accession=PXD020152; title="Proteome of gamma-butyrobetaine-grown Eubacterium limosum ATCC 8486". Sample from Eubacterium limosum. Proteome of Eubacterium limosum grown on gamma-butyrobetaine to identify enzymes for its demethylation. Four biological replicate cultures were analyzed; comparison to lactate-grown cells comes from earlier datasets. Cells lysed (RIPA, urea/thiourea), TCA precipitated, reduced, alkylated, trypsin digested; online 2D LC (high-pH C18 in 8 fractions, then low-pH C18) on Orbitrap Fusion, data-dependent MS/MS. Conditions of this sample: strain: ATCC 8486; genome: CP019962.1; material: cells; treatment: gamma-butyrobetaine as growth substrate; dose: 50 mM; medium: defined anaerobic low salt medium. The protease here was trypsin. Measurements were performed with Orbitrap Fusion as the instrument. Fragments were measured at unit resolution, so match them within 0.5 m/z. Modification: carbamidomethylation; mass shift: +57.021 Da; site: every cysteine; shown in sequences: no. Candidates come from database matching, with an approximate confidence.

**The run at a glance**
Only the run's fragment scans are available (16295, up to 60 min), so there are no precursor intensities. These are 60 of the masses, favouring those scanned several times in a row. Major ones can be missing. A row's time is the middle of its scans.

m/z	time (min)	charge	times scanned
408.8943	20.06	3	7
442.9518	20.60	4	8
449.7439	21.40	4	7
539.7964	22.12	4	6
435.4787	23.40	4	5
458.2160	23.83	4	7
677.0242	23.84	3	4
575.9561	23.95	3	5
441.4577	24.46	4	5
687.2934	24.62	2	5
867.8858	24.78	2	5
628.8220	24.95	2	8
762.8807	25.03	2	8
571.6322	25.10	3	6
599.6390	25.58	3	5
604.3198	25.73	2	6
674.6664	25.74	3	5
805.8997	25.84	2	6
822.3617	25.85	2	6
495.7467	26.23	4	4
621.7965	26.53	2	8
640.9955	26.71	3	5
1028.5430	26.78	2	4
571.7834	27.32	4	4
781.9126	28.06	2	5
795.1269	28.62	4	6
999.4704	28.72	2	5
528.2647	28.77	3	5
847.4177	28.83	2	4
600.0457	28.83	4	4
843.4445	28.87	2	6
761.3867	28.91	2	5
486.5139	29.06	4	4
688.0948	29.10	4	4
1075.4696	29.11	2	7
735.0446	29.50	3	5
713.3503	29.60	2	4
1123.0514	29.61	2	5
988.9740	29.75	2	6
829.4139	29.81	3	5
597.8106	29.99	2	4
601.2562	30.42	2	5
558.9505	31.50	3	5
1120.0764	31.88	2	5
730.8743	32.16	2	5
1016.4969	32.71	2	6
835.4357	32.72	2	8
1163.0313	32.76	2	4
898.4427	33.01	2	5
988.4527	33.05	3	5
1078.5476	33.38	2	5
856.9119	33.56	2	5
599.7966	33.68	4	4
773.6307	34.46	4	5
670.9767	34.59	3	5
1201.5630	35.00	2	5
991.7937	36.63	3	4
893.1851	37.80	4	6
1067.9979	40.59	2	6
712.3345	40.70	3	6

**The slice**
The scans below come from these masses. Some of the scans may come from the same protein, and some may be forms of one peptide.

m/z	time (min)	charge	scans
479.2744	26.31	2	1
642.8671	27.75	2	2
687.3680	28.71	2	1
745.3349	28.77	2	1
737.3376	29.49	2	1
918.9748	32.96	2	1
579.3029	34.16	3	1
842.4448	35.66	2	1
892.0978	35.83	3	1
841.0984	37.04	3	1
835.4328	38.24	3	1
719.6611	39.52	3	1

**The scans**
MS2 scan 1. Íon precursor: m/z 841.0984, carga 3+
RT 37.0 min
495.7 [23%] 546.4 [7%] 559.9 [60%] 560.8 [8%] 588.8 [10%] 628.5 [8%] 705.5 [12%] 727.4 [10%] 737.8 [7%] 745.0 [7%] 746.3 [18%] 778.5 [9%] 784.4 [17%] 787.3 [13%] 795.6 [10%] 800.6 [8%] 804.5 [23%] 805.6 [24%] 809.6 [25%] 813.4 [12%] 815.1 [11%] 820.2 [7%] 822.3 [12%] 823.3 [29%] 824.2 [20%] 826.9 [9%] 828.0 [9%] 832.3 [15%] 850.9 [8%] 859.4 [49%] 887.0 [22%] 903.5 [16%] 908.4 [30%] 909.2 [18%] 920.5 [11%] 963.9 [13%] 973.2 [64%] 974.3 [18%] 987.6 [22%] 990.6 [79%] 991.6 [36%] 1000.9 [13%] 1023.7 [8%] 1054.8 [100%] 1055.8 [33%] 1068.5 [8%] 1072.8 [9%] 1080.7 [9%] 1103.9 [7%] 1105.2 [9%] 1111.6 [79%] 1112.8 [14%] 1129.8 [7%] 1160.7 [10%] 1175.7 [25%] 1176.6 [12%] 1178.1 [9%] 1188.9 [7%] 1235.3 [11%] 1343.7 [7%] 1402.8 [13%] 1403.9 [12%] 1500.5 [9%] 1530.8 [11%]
Suggested sequence: GLELYEVVEAEIGKPDLEM[Oxidation]IEK isolated at M+1
Conf.: 99%
Ion assignments:
495.7 [23%](none) 546.4 [7%](none) 559.9 [60%](y9^2+) 560.8 [8%](none) 588.8 [10%](none) 628.5 [8%](none) 705.5 [12%](b6) 727.4 [10%](none) 737.8 [7%](none) 745.0 [7%](y13^2+) 746.3 [18%](none) 778.5 [9%](y6) 784.4 [17%](y20^3+) 787.3 [13%](none) 795.6 [10%](none) 800.6 [8%](y14-18^2+) 804.5 [23%](b7) 805.6 [24%](b15-18^2+) 809.6 [25%](y14^2+) 813.4 [12%](none) 815.1 [11%](none) 820.2 [7%](none) 822.3 [12%](none) 823.3 [29%](none) 824.2 [20%](none) 826.9 [9%](none) 828.0 [9%](none) 832.3 [15%](none) 850.9 [8%](none) 859.4 [49%](y15^2+) 887.0 [22%](none) 903.5 [16%](b8) 908.4 [30%](y16^2+) 909.2 [18%](none) 920.5 [11%](none) 963.9 [13%](none) 973.2 [64%](y17^2+) 974.3 [18%](none) 987.6 [22%](none) 990.6 [79%](y8) 991.6 [36%](y8 isotope) 1000.9 [13%](none) 1023.7 [8%](none) 1054.8 [100%](y18^2+) 1055.8 [33%](none) 1068.5 [8%](none) 1072.8 [9%](none) 1080.7 [9%](none) 1103.9 [7%](b10) 1105.2 [9%](none) 1111.6 [79%](none) 1112.8 [14%](none) 1129.8 [7%](none) 1160.7 [10%](none) 1175.7 [25%](y10 or y20^2+) 1176.6 [12%](none) 1178.1 [9%](none) 1188.9 [7%](none) 1235.3 [11%](none) 1343.7 [7%](none) 1402.8 [13%](b13) 1403.9 [12%](b13 isotope) 1500.5 [9%](none) 1530.8 [11%](b14)

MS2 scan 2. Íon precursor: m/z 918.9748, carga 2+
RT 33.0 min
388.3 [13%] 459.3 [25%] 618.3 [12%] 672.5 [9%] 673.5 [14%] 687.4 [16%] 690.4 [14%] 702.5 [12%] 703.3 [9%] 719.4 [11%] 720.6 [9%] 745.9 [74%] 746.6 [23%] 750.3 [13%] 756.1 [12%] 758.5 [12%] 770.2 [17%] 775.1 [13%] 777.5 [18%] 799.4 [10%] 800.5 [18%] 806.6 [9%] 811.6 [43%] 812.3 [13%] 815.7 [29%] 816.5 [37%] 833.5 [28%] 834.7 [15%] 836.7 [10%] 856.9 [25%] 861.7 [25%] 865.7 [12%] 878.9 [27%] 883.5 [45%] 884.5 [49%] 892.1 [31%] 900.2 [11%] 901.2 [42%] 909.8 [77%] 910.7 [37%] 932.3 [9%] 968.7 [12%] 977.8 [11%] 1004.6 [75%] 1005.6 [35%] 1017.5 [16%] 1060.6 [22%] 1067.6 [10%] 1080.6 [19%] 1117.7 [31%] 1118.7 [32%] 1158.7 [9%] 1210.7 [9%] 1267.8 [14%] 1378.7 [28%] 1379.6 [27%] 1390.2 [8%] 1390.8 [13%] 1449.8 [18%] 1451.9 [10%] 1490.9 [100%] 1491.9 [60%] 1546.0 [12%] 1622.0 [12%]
Suggested sequence: NTMPYLISTEEVALQK
Conf.: 99%
Ion assignments:
388.3 [13%](y3) 459.3 [25%](y4) 618.3 [12%](none) 672.5 [9%](none) 673.5 [14%](none) 687.4 [16%](y6) 690.4 [14%](none) 702.5 [12%](none) 703.3 [9%](none) 719.4 [11%](none) 720.6 [9%](none) 745.9 [74%](y13^2+) 746.6 [23%](none) 750.3 [13%](none) 756.1 [12%](none) 758.5 [12%](none) 770.2 [17%](none) 775.1 [13%](none) 777.5 [18%](none) 799.4 [10%](y7-17) 800.5 [18%](none) 806.6 [9%](none) 811.6 [43%](y14^2+) 812.3 [13%](none) 815.7 [29%](none) 816.5 [37%](y7) 833.5 [28%](b7) 834.7 [15%](b7 isotope) 836.7 [10%](none) 856.9 [25%](none) 861.7 [25%](none) 865.7 [12%](none) 878.9 [27%](none) 883.5 [45%](none) 884.5 [49%](none) 892.1 [31%](none) 900.2 [11%](none) 901.2 [42%](none) 909.8 [77%](parent-18^2+) 910.7 [37%](none) 932.3 [9%](none) 968.7 [12%](none) 977.8 [11%](none) 1004.6 [75%](y9) 1005.6 [35%](y9 isotope) 1017.5 [16%](none) 1060.6 [22%](none) 1067.6 [10%](none) 1080.6 [19%](none) 1117.7 [31%](y10) 1118.7 [32%](none) 1158.7 [9%](none) 1210.7 [9%](none) 1267.8 [14%](none) 1378.7 [28%](b12) 1379.6 [27%](b12 isotope) 1390.2 [8%](none) 1390.8 [13%](none) 1449.8 [18%](b13) 1451.9 [10%](none) 1490.9 [100%](y13) 1491.9 [60%](y13 isotope) 1546.0 [12%](none) 1622.0 [12%](y14)

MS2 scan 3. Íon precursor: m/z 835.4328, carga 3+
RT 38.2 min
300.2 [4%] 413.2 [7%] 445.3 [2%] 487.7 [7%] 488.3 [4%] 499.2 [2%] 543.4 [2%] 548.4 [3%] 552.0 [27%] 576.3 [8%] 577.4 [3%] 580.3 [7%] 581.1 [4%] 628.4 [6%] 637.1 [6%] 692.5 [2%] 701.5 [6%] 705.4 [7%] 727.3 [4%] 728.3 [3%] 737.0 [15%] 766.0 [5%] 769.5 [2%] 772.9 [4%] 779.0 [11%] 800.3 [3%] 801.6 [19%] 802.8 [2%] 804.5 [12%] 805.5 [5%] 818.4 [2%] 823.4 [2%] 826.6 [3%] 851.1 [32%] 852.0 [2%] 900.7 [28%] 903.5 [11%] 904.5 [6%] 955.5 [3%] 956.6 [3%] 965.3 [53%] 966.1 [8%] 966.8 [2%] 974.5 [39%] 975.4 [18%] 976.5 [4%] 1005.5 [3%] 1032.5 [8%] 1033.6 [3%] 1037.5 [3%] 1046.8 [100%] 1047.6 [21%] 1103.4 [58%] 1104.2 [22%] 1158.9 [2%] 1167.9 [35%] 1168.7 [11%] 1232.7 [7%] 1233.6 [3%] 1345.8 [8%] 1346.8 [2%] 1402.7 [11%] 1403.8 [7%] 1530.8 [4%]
Suggested sequence: GLELYEVVEAEIGKPDLEMIEK
Conf.: 99%
Ion assignments:
300.2 [4%](b3) 413.2 [7%](b4) 445.3 [2%](none) 487.7 [7%](none) 488.3 [4%](none) 499.2 [2%](none) 543.4 [2%](none) 548.4 [3%](none) 552.0 [27%](y9^2+) 576.3 [8%](b5) 577.4 [3%](b5 isotope) 580.3 [7%](y10^2+) 581.1 [4%](none) 628.4 [6%](none) 637.1 [6%](y11^2+) 692.5 [2%](none) 701.5 [6%](y12^2+) 705.4 [7%](b6) 727.3 [4%](none) 728.3 [3%](none) 737.0 [15%](y13^2+) 766.0 [5%](b14^2+) 769.5 [2%](none) 772.9 [4%](none) 779.0 [11%](y20^3+) 800.3 [3%](none) 801.6 [19%](y14^2+) 802.8 [2%](none) 804.5 [12%](b7) 805.5 [5%](none) 818.4 [2%](none) 823.4 [2%](none) 826.6 [3%](none) 851.1 [32%](y15^2+) 852.0 [2%](none) 900.7 [28%](y16^2+) 903.5 [11%](b8) 904.5 [6%](b8 isotope) 955.5 [3%](none) 956.6 [3%](none) 965.3 [53%](y17^2+) 966.1 [8%](none) 966.8 [2%](none) 974.5 [39%](y8) 975.4 [18%](y8 isotope) 976.5 [4%](none) 1005.5 [3%](none) 1032.5 [8%](b9) 1033.6 [3%](b9 isotope) 1037.5 [3%](y18-18^2+) 1046.8 [100%](y18^2+) 1047.6 [21%](none) 1103.4 [58%](y19^2+) 1104.2 [22%](none) 1158.9 [2%](none) 1167.9 [35%](y20^2+) 1168.7 [11%](none) 1232.7 [7%](b11) 1233.6 [3%](b11 isotope) 1345.8 [8%](b12) 1346.8 [2%](b12 isotope) 1402.7 [11%](b13) 1403.8 [7%](b13 isotope) 1530.8 [4%](b14)

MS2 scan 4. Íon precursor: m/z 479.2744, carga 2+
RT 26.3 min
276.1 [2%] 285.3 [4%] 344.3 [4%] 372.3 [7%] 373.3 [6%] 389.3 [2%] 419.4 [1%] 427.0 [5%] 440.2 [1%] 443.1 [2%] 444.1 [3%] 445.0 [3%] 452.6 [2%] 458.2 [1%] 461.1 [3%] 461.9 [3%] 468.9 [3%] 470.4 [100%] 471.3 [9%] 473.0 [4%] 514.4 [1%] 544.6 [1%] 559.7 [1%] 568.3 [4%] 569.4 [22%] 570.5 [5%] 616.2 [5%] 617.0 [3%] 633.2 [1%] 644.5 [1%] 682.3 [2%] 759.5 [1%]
Suggested sequence: QFIPVPEK
Conf.: 90%
Ion assignments:
276.1 [2%](none) 285.3 [4%](y5^2+) 344.3 [4%](none) 372.3 [7%](b3-17) 373.3 [6%](none) 389.3 [2%](b3) 419.4 [1%](none) 427.0 [5%](none) 440.2 [1%](none) 443.1 [2%](none) 444.1 [3%](none) 445.0 [3%](none) 452.6 [2%](none) 458.2 [1%](none) 461.1 [3%](none) 461.9 [3%](none) 468.9 [3%](none) 470.4 [100%](parent-18^2+) 471.3 [9%](none) 473.0 [4%](none) 514.4 [1%](none) 544.6 [1%](none) 559.7 [1%](none) 568.3 [4%](b5-17) 569.4 [22%](y5) 570.5 [5%](y5 isotope) 616.2 [5%](none) 617.0 [3%](none) 633.2 [1%](none) 644.5 [1%](none) 682.3 [2%](none) 759.5 [1%](none)

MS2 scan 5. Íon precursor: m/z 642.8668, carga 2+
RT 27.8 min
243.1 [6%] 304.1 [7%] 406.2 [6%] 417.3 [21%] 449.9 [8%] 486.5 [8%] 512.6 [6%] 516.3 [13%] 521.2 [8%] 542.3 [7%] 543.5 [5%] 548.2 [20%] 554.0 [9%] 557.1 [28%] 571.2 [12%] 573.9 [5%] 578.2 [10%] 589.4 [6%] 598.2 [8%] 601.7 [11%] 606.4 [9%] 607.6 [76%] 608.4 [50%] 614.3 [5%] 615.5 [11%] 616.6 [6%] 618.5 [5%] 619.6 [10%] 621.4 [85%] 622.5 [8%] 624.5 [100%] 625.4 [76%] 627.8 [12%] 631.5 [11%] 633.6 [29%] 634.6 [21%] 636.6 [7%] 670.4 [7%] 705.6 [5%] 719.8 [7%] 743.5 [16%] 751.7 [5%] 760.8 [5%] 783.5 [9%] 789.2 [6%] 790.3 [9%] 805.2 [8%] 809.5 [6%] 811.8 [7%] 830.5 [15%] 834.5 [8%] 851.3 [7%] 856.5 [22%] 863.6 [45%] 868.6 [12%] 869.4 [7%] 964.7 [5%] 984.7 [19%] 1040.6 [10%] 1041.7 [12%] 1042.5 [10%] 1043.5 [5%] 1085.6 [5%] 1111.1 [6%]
Suggested sequence: TAQQLQVVLER
Conf.: 99%
Ion assignments:
243.1 [6%](none) 304.1 [7%](y2) 406.2 [6%](none) 417.3 [21%](y3) 449.9 [8%](none) 486.5 [8%](none) 512.6 [6%](none) 516.3 [13%](y4) 521.2 [8%](none) 542.3 [7%](b5) 543.5 [5%](none) 548.2 [20%](none) 554.0 [9%](none) 557.1 [28%](y9^2+) 571.2 [12%](none) 573.9 [5%](none) 578.2 [10%](none) 589.4 [6%](none) 598.2 [8%](none) 601.7 [11%](none) 606.4 [9%](none) 607.6 [76%](none) 608.4 [50%](none) 614.3 [5%](none) 615.5 [11%](y5) 616.6 [6%](y5 isotope) 618.5 [5%](none) 619.6 [10%](none) 621.4 [85%](none) 622.5 [8%](none) 624.5 [100%](none) 625.4 [76%](none) 627.8 [12%](none) 631.5 [11%](none) 633.6 [29%](none) 634.6 [21%](none) 636.6 [7%](none) 670.4 [7%](b6) 705.6 [5%](none) 719.8 [7%](none) 743.5 [16%](y6) 751.7 [5%](none) 760.8 [5%](none) 783.5 [9%](none) 789.2 [6%](none) 790.3 [9%](none) 805.2 [8%](none) 809.5 [6%](none) 811.8 [7%](none) 830.5 [15%](none) 834.5 [8%](none) 851.3 [7%](none) 856.5 [22%](y7) 863.6 [45%](none) 868.6 [12%](b8) 869.4 [7%](none) 964.7 [5%](b9-17) 984.7 [19%](y8) 1040.6 [10%](none) 1041.7 [12%](none) 1042.5 [10%](none) 1043.5 [5%](none) 1085.6 [5%](none) 1111.1 [6%](none)

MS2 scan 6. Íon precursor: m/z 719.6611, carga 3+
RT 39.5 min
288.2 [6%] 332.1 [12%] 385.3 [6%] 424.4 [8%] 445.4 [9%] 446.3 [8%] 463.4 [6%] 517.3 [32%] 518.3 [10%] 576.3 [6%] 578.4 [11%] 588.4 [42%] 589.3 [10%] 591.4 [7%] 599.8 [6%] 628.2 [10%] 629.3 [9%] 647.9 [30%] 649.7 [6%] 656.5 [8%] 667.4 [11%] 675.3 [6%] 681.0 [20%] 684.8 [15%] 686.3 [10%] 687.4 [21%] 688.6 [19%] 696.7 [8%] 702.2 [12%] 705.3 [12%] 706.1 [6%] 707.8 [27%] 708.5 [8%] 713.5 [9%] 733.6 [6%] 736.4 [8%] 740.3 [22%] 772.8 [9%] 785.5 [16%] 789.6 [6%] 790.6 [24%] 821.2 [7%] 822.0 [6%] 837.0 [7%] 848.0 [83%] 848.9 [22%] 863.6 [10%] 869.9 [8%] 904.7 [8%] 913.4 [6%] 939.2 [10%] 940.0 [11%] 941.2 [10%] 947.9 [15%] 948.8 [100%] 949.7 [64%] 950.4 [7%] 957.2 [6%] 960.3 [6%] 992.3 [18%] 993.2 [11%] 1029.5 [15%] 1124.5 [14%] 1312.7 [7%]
Suggested sequence: unidentified

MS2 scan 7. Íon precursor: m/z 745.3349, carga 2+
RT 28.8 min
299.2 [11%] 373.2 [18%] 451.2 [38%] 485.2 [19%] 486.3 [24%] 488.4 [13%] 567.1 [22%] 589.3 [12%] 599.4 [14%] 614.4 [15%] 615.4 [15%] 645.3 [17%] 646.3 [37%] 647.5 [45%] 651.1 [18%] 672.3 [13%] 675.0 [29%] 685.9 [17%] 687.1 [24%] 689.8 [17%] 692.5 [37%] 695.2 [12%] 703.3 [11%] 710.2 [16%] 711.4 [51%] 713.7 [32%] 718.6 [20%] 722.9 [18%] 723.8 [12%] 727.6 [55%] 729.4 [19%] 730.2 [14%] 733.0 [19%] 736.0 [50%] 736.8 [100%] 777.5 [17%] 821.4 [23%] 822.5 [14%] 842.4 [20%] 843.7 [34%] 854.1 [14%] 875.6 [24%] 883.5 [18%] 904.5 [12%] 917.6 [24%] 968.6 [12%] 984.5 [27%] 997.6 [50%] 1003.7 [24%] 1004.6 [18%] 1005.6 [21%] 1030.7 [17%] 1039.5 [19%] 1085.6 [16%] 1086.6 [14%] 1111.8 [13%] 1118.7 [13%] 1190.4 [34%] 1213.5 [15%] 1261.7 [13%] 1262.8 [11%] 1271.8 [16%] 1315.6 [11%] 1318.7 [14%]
Suggested sequence: M[Oxidation]EQTYEQIFER
Conf.: 99%
Ion assignments:
299.2 [11%](none) 373.2 [18%](none) 451.2 [38%](y3) 485.2 [19%](none) 486.3 [24%](none) 488.4 [13%](none) 567.1 [22%](none) 589.3 [12%](none) 599.4 [14%](none) 614.4 [15%](none) 615.4 [15%](none) 645.3 [17%](none) 646.3 [37%](none) 647.5 [45%](none) 651.1 [18%](none) 672.3 [13%](none) 675.0 [29%](none) 685.9 [17%](none) 687.1 [24%](none) 689.8 [17%](none) 692.5 [37%](y5) 695.2 [12%](none) 703.3 [11%](none) 710.2 [16%](none) 711.4 [51%](none) 713.7 [32%](none) 718.6 [20%](none) 722.9 [18%](none) 723.8 [12%](none) 727.6 [55%](none) 729.4 [19%](none) 730.2 [14%](none) 733.0 [19%](none) 736.0 [50%](none) 736.8 [100%](parent-18^2+) 777.5 [17%](none) 821.4 [23%](y6) 822.5 [14%](y6 isotope) 842.4 [20%](none) 843.7 [34%](none) 854.1 [14%](none) 875.6 [24%](none) 883.5 [18%](none) 904.5 [12%](none) 917.6 [24%](none) 968.6 [12%](none) 984.5 [27%](y7) 997.6 [50%](none) 1003.7 [24%](none) 1004.6 [18%](none) 1005.6 [21%](none) 1030.7 [17%](none) 1039.5 [19%](b8) 1085.6 [16%](y8) 1086.6 [14%](y8 isotope) 1111.8 [13%](none) 1118.7 [13%](none) 1190.4 [34%](none) 1213.5 [15%](y9) 1261.7 [13%](none) 1262.8 [11%](none) 1271.8 [16%](none) 1315.6 [11%](b10) 1318.7 [14%](none)

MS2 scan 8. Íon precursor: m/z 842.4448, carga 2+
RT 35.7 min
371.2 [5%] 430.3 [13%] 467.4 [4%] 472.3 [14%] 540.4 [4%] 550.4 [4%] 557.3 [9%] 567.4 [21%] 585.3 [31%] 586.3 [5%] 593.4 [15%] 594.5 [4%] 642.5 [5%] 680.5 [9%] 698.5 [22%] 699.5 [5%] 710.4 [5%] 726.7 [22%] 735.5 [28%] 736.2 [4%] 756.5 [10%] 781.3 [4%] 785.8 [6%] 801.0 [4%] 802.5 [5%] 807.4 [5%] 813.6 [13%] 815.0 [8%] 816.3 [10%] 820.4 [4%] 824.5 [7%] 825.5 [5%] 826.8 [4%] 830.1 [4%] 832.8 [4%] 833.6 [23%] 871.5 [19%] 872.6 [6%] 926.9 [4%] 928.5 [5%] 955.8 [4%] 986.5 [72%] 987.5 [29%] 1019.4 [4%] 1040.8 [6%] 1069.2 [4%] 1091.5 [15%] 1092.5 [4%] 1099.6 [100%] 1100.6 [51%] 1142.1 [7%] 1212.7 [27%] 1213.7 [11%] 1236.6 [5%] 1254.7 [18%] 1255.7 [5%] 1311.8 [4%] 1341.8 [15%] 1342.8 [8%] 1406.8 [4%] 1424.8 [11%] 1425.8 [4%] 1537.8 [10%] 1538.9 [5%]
Suggested sequence: LTQEIIDDYYGLLK
Conf.: 99%
Ion assignments:
371.2 [5%](none) 430.3 [13%](y4) 467.4 [4%](none) 472.3 [14%](b4) 540.4 [4%](none) 550.4 [4%](y9^2+) 557.3 [9%](a5) 567.4 [21%](b5-18) 585.3 [31%](b5) 586.3 [5%](b5 isotope) 593.4 [15%](y5) 594.5 [4%](y5 isotope) 642.5 [5%](none) 680.5 [9%](b6-18) 698.5 [22%](b6) 699.5 [5%](b6 isotope) 710.4 [5%](none) 726.7 [22%](none) 735.5 [28%](y12^2+) 736.2 [4%](none) 756.5 [10%](y6) 781.3 [4%](none) 785.8 [6%](none) 801.0 [4%](none) 802.5 [5%](none) 807.4 [5%](none) 813.6 [13%](b7) 815.0 [8%](none) 816.3 [10%](none) 820.4 [4%](none) 824.5 [7%](none) 825.5 [5%](none) 826.8 [4%](none) 830.1 [4%](none) 832.8 [4%](none) 833.6 [23%](parent-18^2+) 871.5 [19%](y7) 872.6 [6%](y7 isotope) 926.9 [4%](none) 928.5 [5%](b8) 955.8 [4%](none) 986.5 [72%](y8) 987.5 [29%](y8 isotope) 1019.4 [4%](none) 1040.8 [6%](none) 1069.2 [4%](none) 1091.5 [15%](b9) 1092.5 [4%](b9 isotope) 1099.6 [100%](y9) 1100.6 [51%](y9 isotope) 1142.1 [7%](none) 1212.7 [27%](y10) 1213.7 [11%](y10 isotope) 1236.6 [5%](b10-18) 1254.7 [18%](b10) 1255.7 [5%](b10 isotope) 1311.8 [4%](b11) 1341.8 [15%](y11) 1342.8 [8%](y11 isotope) 1406.8 [4%](b12-18) 1424.8 [11%](b12) 1425.8 [4%](b12 isotope) 1537.8 [10%](b13) 1538.9 [5%](b13 isotope)

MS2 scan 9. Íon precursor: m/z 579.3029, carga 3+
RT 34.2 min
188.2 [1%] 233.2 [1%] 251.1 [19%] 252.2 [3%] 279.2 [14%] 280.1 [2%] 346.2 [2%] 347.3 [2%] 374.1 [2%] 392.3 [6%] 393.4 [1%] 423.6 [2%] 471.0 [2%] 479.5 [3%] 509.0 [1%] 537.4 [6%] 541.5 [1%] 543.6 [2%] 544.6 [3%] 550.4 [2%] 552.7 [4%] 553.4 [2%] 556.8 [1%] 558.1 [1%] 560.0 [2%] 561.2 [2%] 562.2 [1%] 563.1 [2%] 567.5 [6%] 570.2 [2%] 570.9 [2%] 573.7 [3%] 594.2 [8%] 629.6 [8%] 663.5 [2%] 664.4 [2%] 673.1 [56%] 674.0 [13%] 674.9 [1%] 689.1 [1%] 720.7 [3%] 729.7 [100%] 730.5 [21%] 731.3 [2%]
Suggested sequence: DYLSALIDMNKPIDK
Conf.: 99%
Ion assignments:
188.2 [1%](none) 233.2 [1%](none) 251.1 [19%](a2) 252.2 [3%](none) 279.2 [14%](b2) 280.1 [2%](none) 346.2 [2%](none) 347.3 [2%](none) 374.1 [2%](none) 392.3 [6%](b3) 393.4 [1%](b3 isotope) 423.6 [2%](none) 471.0 [2%](none) 479.5 [3%](none) 509.0 [1%](none) 537.4 [6%](y9^2+) 541.5 [1%](none) 543.6 [2%](none) 544.6 [3%](none) 550.4 [2%](none) 552.7 [4%](none) 553.4 [2%](none) 556.8 [1%](none) 558.1 [1%](none) 560.0 [2%](none) 561.2 [2%](none) 562.2 [1%](none) 563.1 [2%](none) 567.5 [6%](none) 570.2 [2%](none) 570.9 [2%](none) 573.7 [3%](parent-18^3+) 594.2 [8%](y10^2+) 629.6 [8%](y11^2+) 663.5 [2%](none) 664.4 [2%](none) 673.1 [56%](y12^2+) 674.0 [13%](none) 674.9 [1%](none) 689.1 [1%](none) 720.7 [3%](none) 729.7 [100%](y13^2+) 730.5 [21%](none) 731.3 [2%](none)

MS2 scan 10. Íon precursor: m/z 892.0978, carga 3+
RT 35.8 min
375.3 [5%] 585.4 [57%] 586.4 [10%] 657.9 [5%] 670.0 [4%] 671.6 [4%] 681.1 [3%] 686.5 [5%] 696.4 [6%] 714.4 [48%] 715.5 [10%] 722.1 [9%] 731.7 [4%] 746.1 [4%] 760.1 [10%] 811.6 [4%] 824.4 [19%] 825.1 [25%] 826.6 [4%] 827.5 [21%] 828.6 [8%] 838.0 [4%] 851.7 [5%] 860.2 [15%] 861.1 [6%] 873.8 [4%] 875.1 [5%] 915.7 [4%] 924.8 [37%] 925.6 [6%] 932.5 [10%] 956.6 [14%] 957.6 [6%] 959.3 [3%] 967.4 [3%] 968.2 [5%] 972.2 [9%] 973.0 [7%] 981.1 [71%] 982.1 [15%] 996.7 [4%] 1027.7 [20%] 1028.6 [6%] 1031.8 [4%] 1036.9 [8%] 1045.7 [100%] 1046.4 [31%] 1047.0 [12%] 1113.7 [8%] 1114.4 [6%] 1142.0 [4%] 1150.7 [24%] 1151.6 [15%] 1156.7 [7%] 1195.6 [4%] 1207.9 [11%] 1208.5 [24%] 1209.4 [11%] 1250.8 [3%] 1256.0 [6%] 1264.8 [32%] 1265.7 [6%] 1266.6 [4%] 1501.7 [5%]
Suggested sequence: ELEVHDFDEVTGFEAEIEPIDLK
Conf.: 99%
Ion assignments:
375.3 [5%](y3) 585.4 [57%](y5) 586.4 [10%](y5 isotope) 657.9 [5%](b11^2+) 670.0 [4%](none) 671.6 [4%](none) 681.1 [3%](y12^2+) 686.5 [5%](b12^2+) 696.4 [6%](y6-18) 714.4 [48%](y6) 715.5 [10%](y6 isotope) 722.1 [9%](none) 731.7 [4%](none) 746.1 [4%](none) 760.1 [10%](b13^2+) 811.6 [4%](none) 824.4 [19%](b14^2+) 825.1 [25%](none) 826.6 [4%](none) 827.5 [21%](y7) 828.6 [8%](y7 isotope) 838.0 [4%](none) 851.7 [5%](none) 860.2 [15%](b15^2+) 861.1 [6%](none) 873.8 [4%](none) 875.1 [5%](none) 915.7 [4%](none) 924.8 [37%](b16^2+) 925.6 [6%](none) 932.5 [10%](none) 956.6 [14%](y8) 957.6 [6%](y8 isotope) 959.3 [3%](none) 967.4 [3%](none) 968.2 [5%](none) 972.2 [9%](b17-18^2+) 973.0 [7%](none) 981.1 [71%](b17^2+) 982.1 [15%](none) 996.7 [4%](none) 1027.7 [20%](y9) 1028.6 [6%](y9 isotope) 1031.8 [4%](none) 1036.9 [8%](none) 1045.7 [100%](b18^2+) 1046.4 [31%](none) 1047.0 [12%](none) 1113.7 [8%](none) 1114.4 [6%](b9) 1142.0 [4%](none) 1150.7 [24%](b20^2+) 1151.6 [15%](none) 1156.7 [7%](y10) 1195.6 [4%](b10-18) 1207.9 [11%](none) 1208.5 [24%](b21^2+) 1209.4 [11%](none) 1250.8 [3%](none) 1256.0 [6%](none) 1264.8 [32%](b22^2+) 1265.7 [6%](none) 1266.6 [4%](none) 1501.7 [5%](none)

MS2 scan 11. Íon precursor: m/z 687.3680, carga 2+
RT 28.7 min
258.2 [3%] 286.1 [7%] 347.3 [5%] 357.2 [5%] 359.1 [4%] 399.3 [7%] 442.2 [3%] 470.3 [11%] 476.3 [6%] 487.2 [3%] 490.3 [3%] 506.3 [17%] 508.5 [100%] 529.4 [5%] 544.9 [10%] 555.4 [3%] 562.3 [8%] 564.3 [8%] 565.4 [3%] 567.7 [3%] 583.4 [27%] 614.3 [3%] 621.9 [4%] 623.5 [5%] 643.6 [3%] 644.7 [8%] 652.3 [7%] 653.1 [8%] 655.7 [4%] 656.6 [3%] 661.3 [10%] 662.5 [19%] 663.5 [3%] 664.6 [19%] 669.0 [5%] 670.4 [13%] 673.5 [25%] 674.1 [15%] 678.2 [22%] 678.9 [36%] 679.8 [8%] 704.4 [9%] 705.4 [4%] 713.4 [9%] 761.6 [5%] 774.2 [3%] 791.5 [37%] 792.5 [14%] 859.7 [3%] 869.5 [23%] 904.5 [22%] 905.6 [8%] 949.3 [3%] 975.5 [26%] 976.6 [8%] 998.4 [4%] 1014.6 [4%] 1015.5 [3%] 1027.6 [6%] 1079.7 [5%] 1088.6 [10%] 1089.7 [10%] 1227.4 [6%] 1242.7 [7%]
Suggested sequence: DGIIALSNNESLK
Conf.: 99%
Ion assignments:
258.2 [3%](a3) 286.1 [7%](b3) 347.3 [5%](y3) 357.2 [5%](none) 359.1 [4%](none) 399.3 [7%](b4) 442.2 [3%](a5) 470.3 [11%](b5) 476.3 [6%](y4) 487.2 [3%](none) 490.3 [3%](none) 506.3 [17%](none) 508.5 [100%](none) 529.4 [5%](none) 544.9 [10%](y10^2+) 555.4 [3%](a6) 562.3 [8%](none) 564.3 [8%](none) 565.4 [3%](none) 567.7 [3%](none) 583.4 [27%](b6) 614.3 [3%](none) 621.9 [4%](none) 623.5 [5%](none) 643.6 [3%](none) 644.7 [8%](none) 652.3 [7%](none) 653.1 [8%](none) 655.7 [4%](none) 656.6 [3%](none) 661.3 [10%](none) 662.5 [19%](none) 663.5 [3%](none) 664.6 [19%](none) 669.0 [5%](none) 670.4 [13%](b7) 673.5 [25%](none) 674.1 [15%](none) 678.2 [22%](none) 678.9 [36%](none) 679.8 [8%](none) 704.4 [9%](y6) 705.4 [4%](y6 isotope) 713.4 [9%](none) 761.6 [5%](none) 774.2 [3%](none) 791.5 [37%](y7) 792.5 [14%](y7 isotope) 859.7 [3%](none) 869.5 [23%](none) 904.5 [22%](y8) 905.6 [8%](y8 isotope) 949.3 [3%](none) 975.5 [26%](y9) 976.6 [8%](y9 isotope) 998.4 [4%](none) 1014.6 [4%](none) 1015.5 [3%](none) 1027.6 [6%](b10) 1079.7 [5%](none) 1088.6 [10%](y10) 1089.7 [10%](none) 1227.4 [6%](none) 1242.7 [7%](none)

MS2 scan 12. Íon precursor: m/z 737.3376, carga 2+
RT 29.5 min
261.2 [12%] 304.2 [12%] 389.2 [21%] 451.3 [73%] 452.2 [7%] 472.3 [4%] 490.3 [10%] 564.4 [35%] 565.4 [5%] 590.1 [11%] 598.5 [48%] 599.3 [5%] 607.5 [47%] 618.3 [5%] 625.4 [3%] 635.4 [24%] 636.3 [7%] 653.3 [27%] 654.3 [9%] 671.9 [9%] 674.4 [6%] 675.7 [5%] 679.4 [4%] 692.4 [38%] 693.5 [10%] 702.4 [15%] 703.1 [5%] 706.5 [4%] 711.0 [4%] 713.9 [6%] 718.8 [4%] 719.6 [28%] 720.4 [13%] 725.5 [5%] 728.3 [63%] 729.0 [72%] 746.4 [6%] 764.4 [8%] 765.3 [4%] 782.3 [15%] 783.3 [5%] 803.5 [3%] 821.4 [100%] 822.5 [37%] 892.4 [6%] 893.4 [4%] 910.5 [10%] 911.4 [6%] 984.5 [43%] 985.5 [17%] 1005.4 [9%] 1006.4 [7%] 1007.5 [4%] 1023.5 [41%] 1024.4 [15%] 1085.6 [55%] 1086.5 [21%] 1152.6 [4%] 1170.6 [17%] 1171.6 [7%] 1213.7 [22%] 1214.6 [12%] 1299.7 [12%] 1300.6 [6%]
Against scan 7, this peptide measures about 15.99 Da lighter. The peaks in common include scan 7's y3, y5, y6, y7, y8 and y9. Moved by the same mass: that scan's b8 to 1023.5, b10 to 1299.7.
Suggested sequence: MEQTYEQIFER
Conf.: 99%
Ion assignments:
261.2 [12%](b2) 304.2 [12%](y2) 389.2 [21%](b3) 451.3 [73%](y3) 452.2 [7%](y3 isotope) 472.3 [4%](b4-18) 490.3 [10%](b4) 564.4 [35%](y4) 565.4 [5%](y4 isotope) 590.1 [11%](none) 598.5 [48%](none) 599.3 [5%](none) 607.5 [47%](y9^2+) 618.3 [5%](none) 625.4 [3%](a5) 635.4 [24%](b5-18) 636.3 [7%](none) 653.3 [27%](b5) 654.3 [9%](b5 isotope) 671.9 [9%](y10^2+) 674.4 [6%](y5-18) 675.7 [5%](none) 679.4 [4%](none) 692.4 [38%](y5) 693.5 [10%](y5 isotope) 702.4 [15%](none) 703.1 [5%](none) 706.5 [4%](none) 711.0 [4%](none) 713.9 [6%](none) 718.8 [4%](none) 719.6 [28%](none) 720.4 [13%](none) 725.5 [5%](none) 728.3 [63%](parent-18^2+) 729.0 [72%](none) 746.4 [6%](none) 764.4 [8%](b6-18) 765.3 [4%](none) 782.3 [15%](b6) 783.3 [5%](b6 isotope) 803.5 [3%](y6-18) 821.4 [100%](y6) 822.5 [37%](y6 isotope) 892.4 [6%](b7-18) 893.4 [4%](none) 910.5 [10%](b7) 911.4 [6%](b7 isotope) 984.5 [43%](y7) 985.5 [17%](y7 isotope) 1005.4 [9%](b8-18) 1006.4 [7%](none) 1007.5 [4%](none) 1023.5 [41%](b8) 1024.4 [15%](b8 isotope) 1085.6 [55%](y8) 1086.5 [21%](y8 isotope) 1152.6 [4%](b9-18) 1170.6 [17%](b9) 1171.6 [7%](b9 isotope) 1213.7 [22%](y9) 1214.6 [12%](y9 isotope) 1299.7 [12%](b10) 1300.6 [6%](b10 isotope)

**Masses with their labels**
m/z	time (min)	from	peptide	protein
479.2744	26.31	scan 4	QFIPVPEK	CRISPR-associated protein Csh1 (A0AAC9QSA1)
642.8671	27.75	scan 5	TAQQLQVVLER	CRISPR-associated protein Csh1 (A0AAC9QSA1)
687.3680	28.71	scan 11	DGIIALSNNESLK	CRISPR-associated protein Csh1 (A0AAC9QSA1)
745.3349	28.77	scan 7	M[Oxidation]EQTYEQIFER	CRISPR-associated protein Csh1 (A0AAC9QSA1)
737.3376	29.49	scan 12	MEQTYEQIFER	CRISPR-associated protein Csh1 (A0AAC9QSA1)
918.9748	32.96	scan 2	NTMPYLISTEEVALQK	CRISPR-associated protein Csh1 (A0AAC9QSA1)
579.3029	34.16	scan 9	DYLSALIDMNKPIDK	CRISPR-associated protein Csh1 (A0AAC9QSA1)
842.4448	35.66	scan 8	LTQEIIDDYYGLLK	CRISPR-associated protein Csh1 (A0AAC9QSA1)
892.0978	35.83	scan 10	ELEVHDFDEVTGFEAEIEPIDLK	CRISPR-associated protein Csh1 (A0AAC9QSA1)
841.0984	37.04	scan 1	GLELYEVVEAEIGKPDLEM[Oxidation]IEK isolated at M+1	CRISPR-associated protein Csh1 (A0AAC9QSA1)
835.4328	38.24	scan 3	GLELYEVVEAEIGKPDLEMIEK	CRISPR-associated protein Csh1 (A0AAC9QSA1)
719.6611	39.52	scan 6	no label	-

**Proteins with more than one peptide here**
- Scans 1, 2, 3, 4, 5, 7, 8, 9, 10, 11 and 12: 9 peptides of CRISPR-associated protein Csh1 (B2M23_03885, A0AAC9QSA1). These scans cover residues 64-78, 107-120, 130-151, 237-252, 275-287, 302-332, 446-456 and 508-518 of its 579 residues.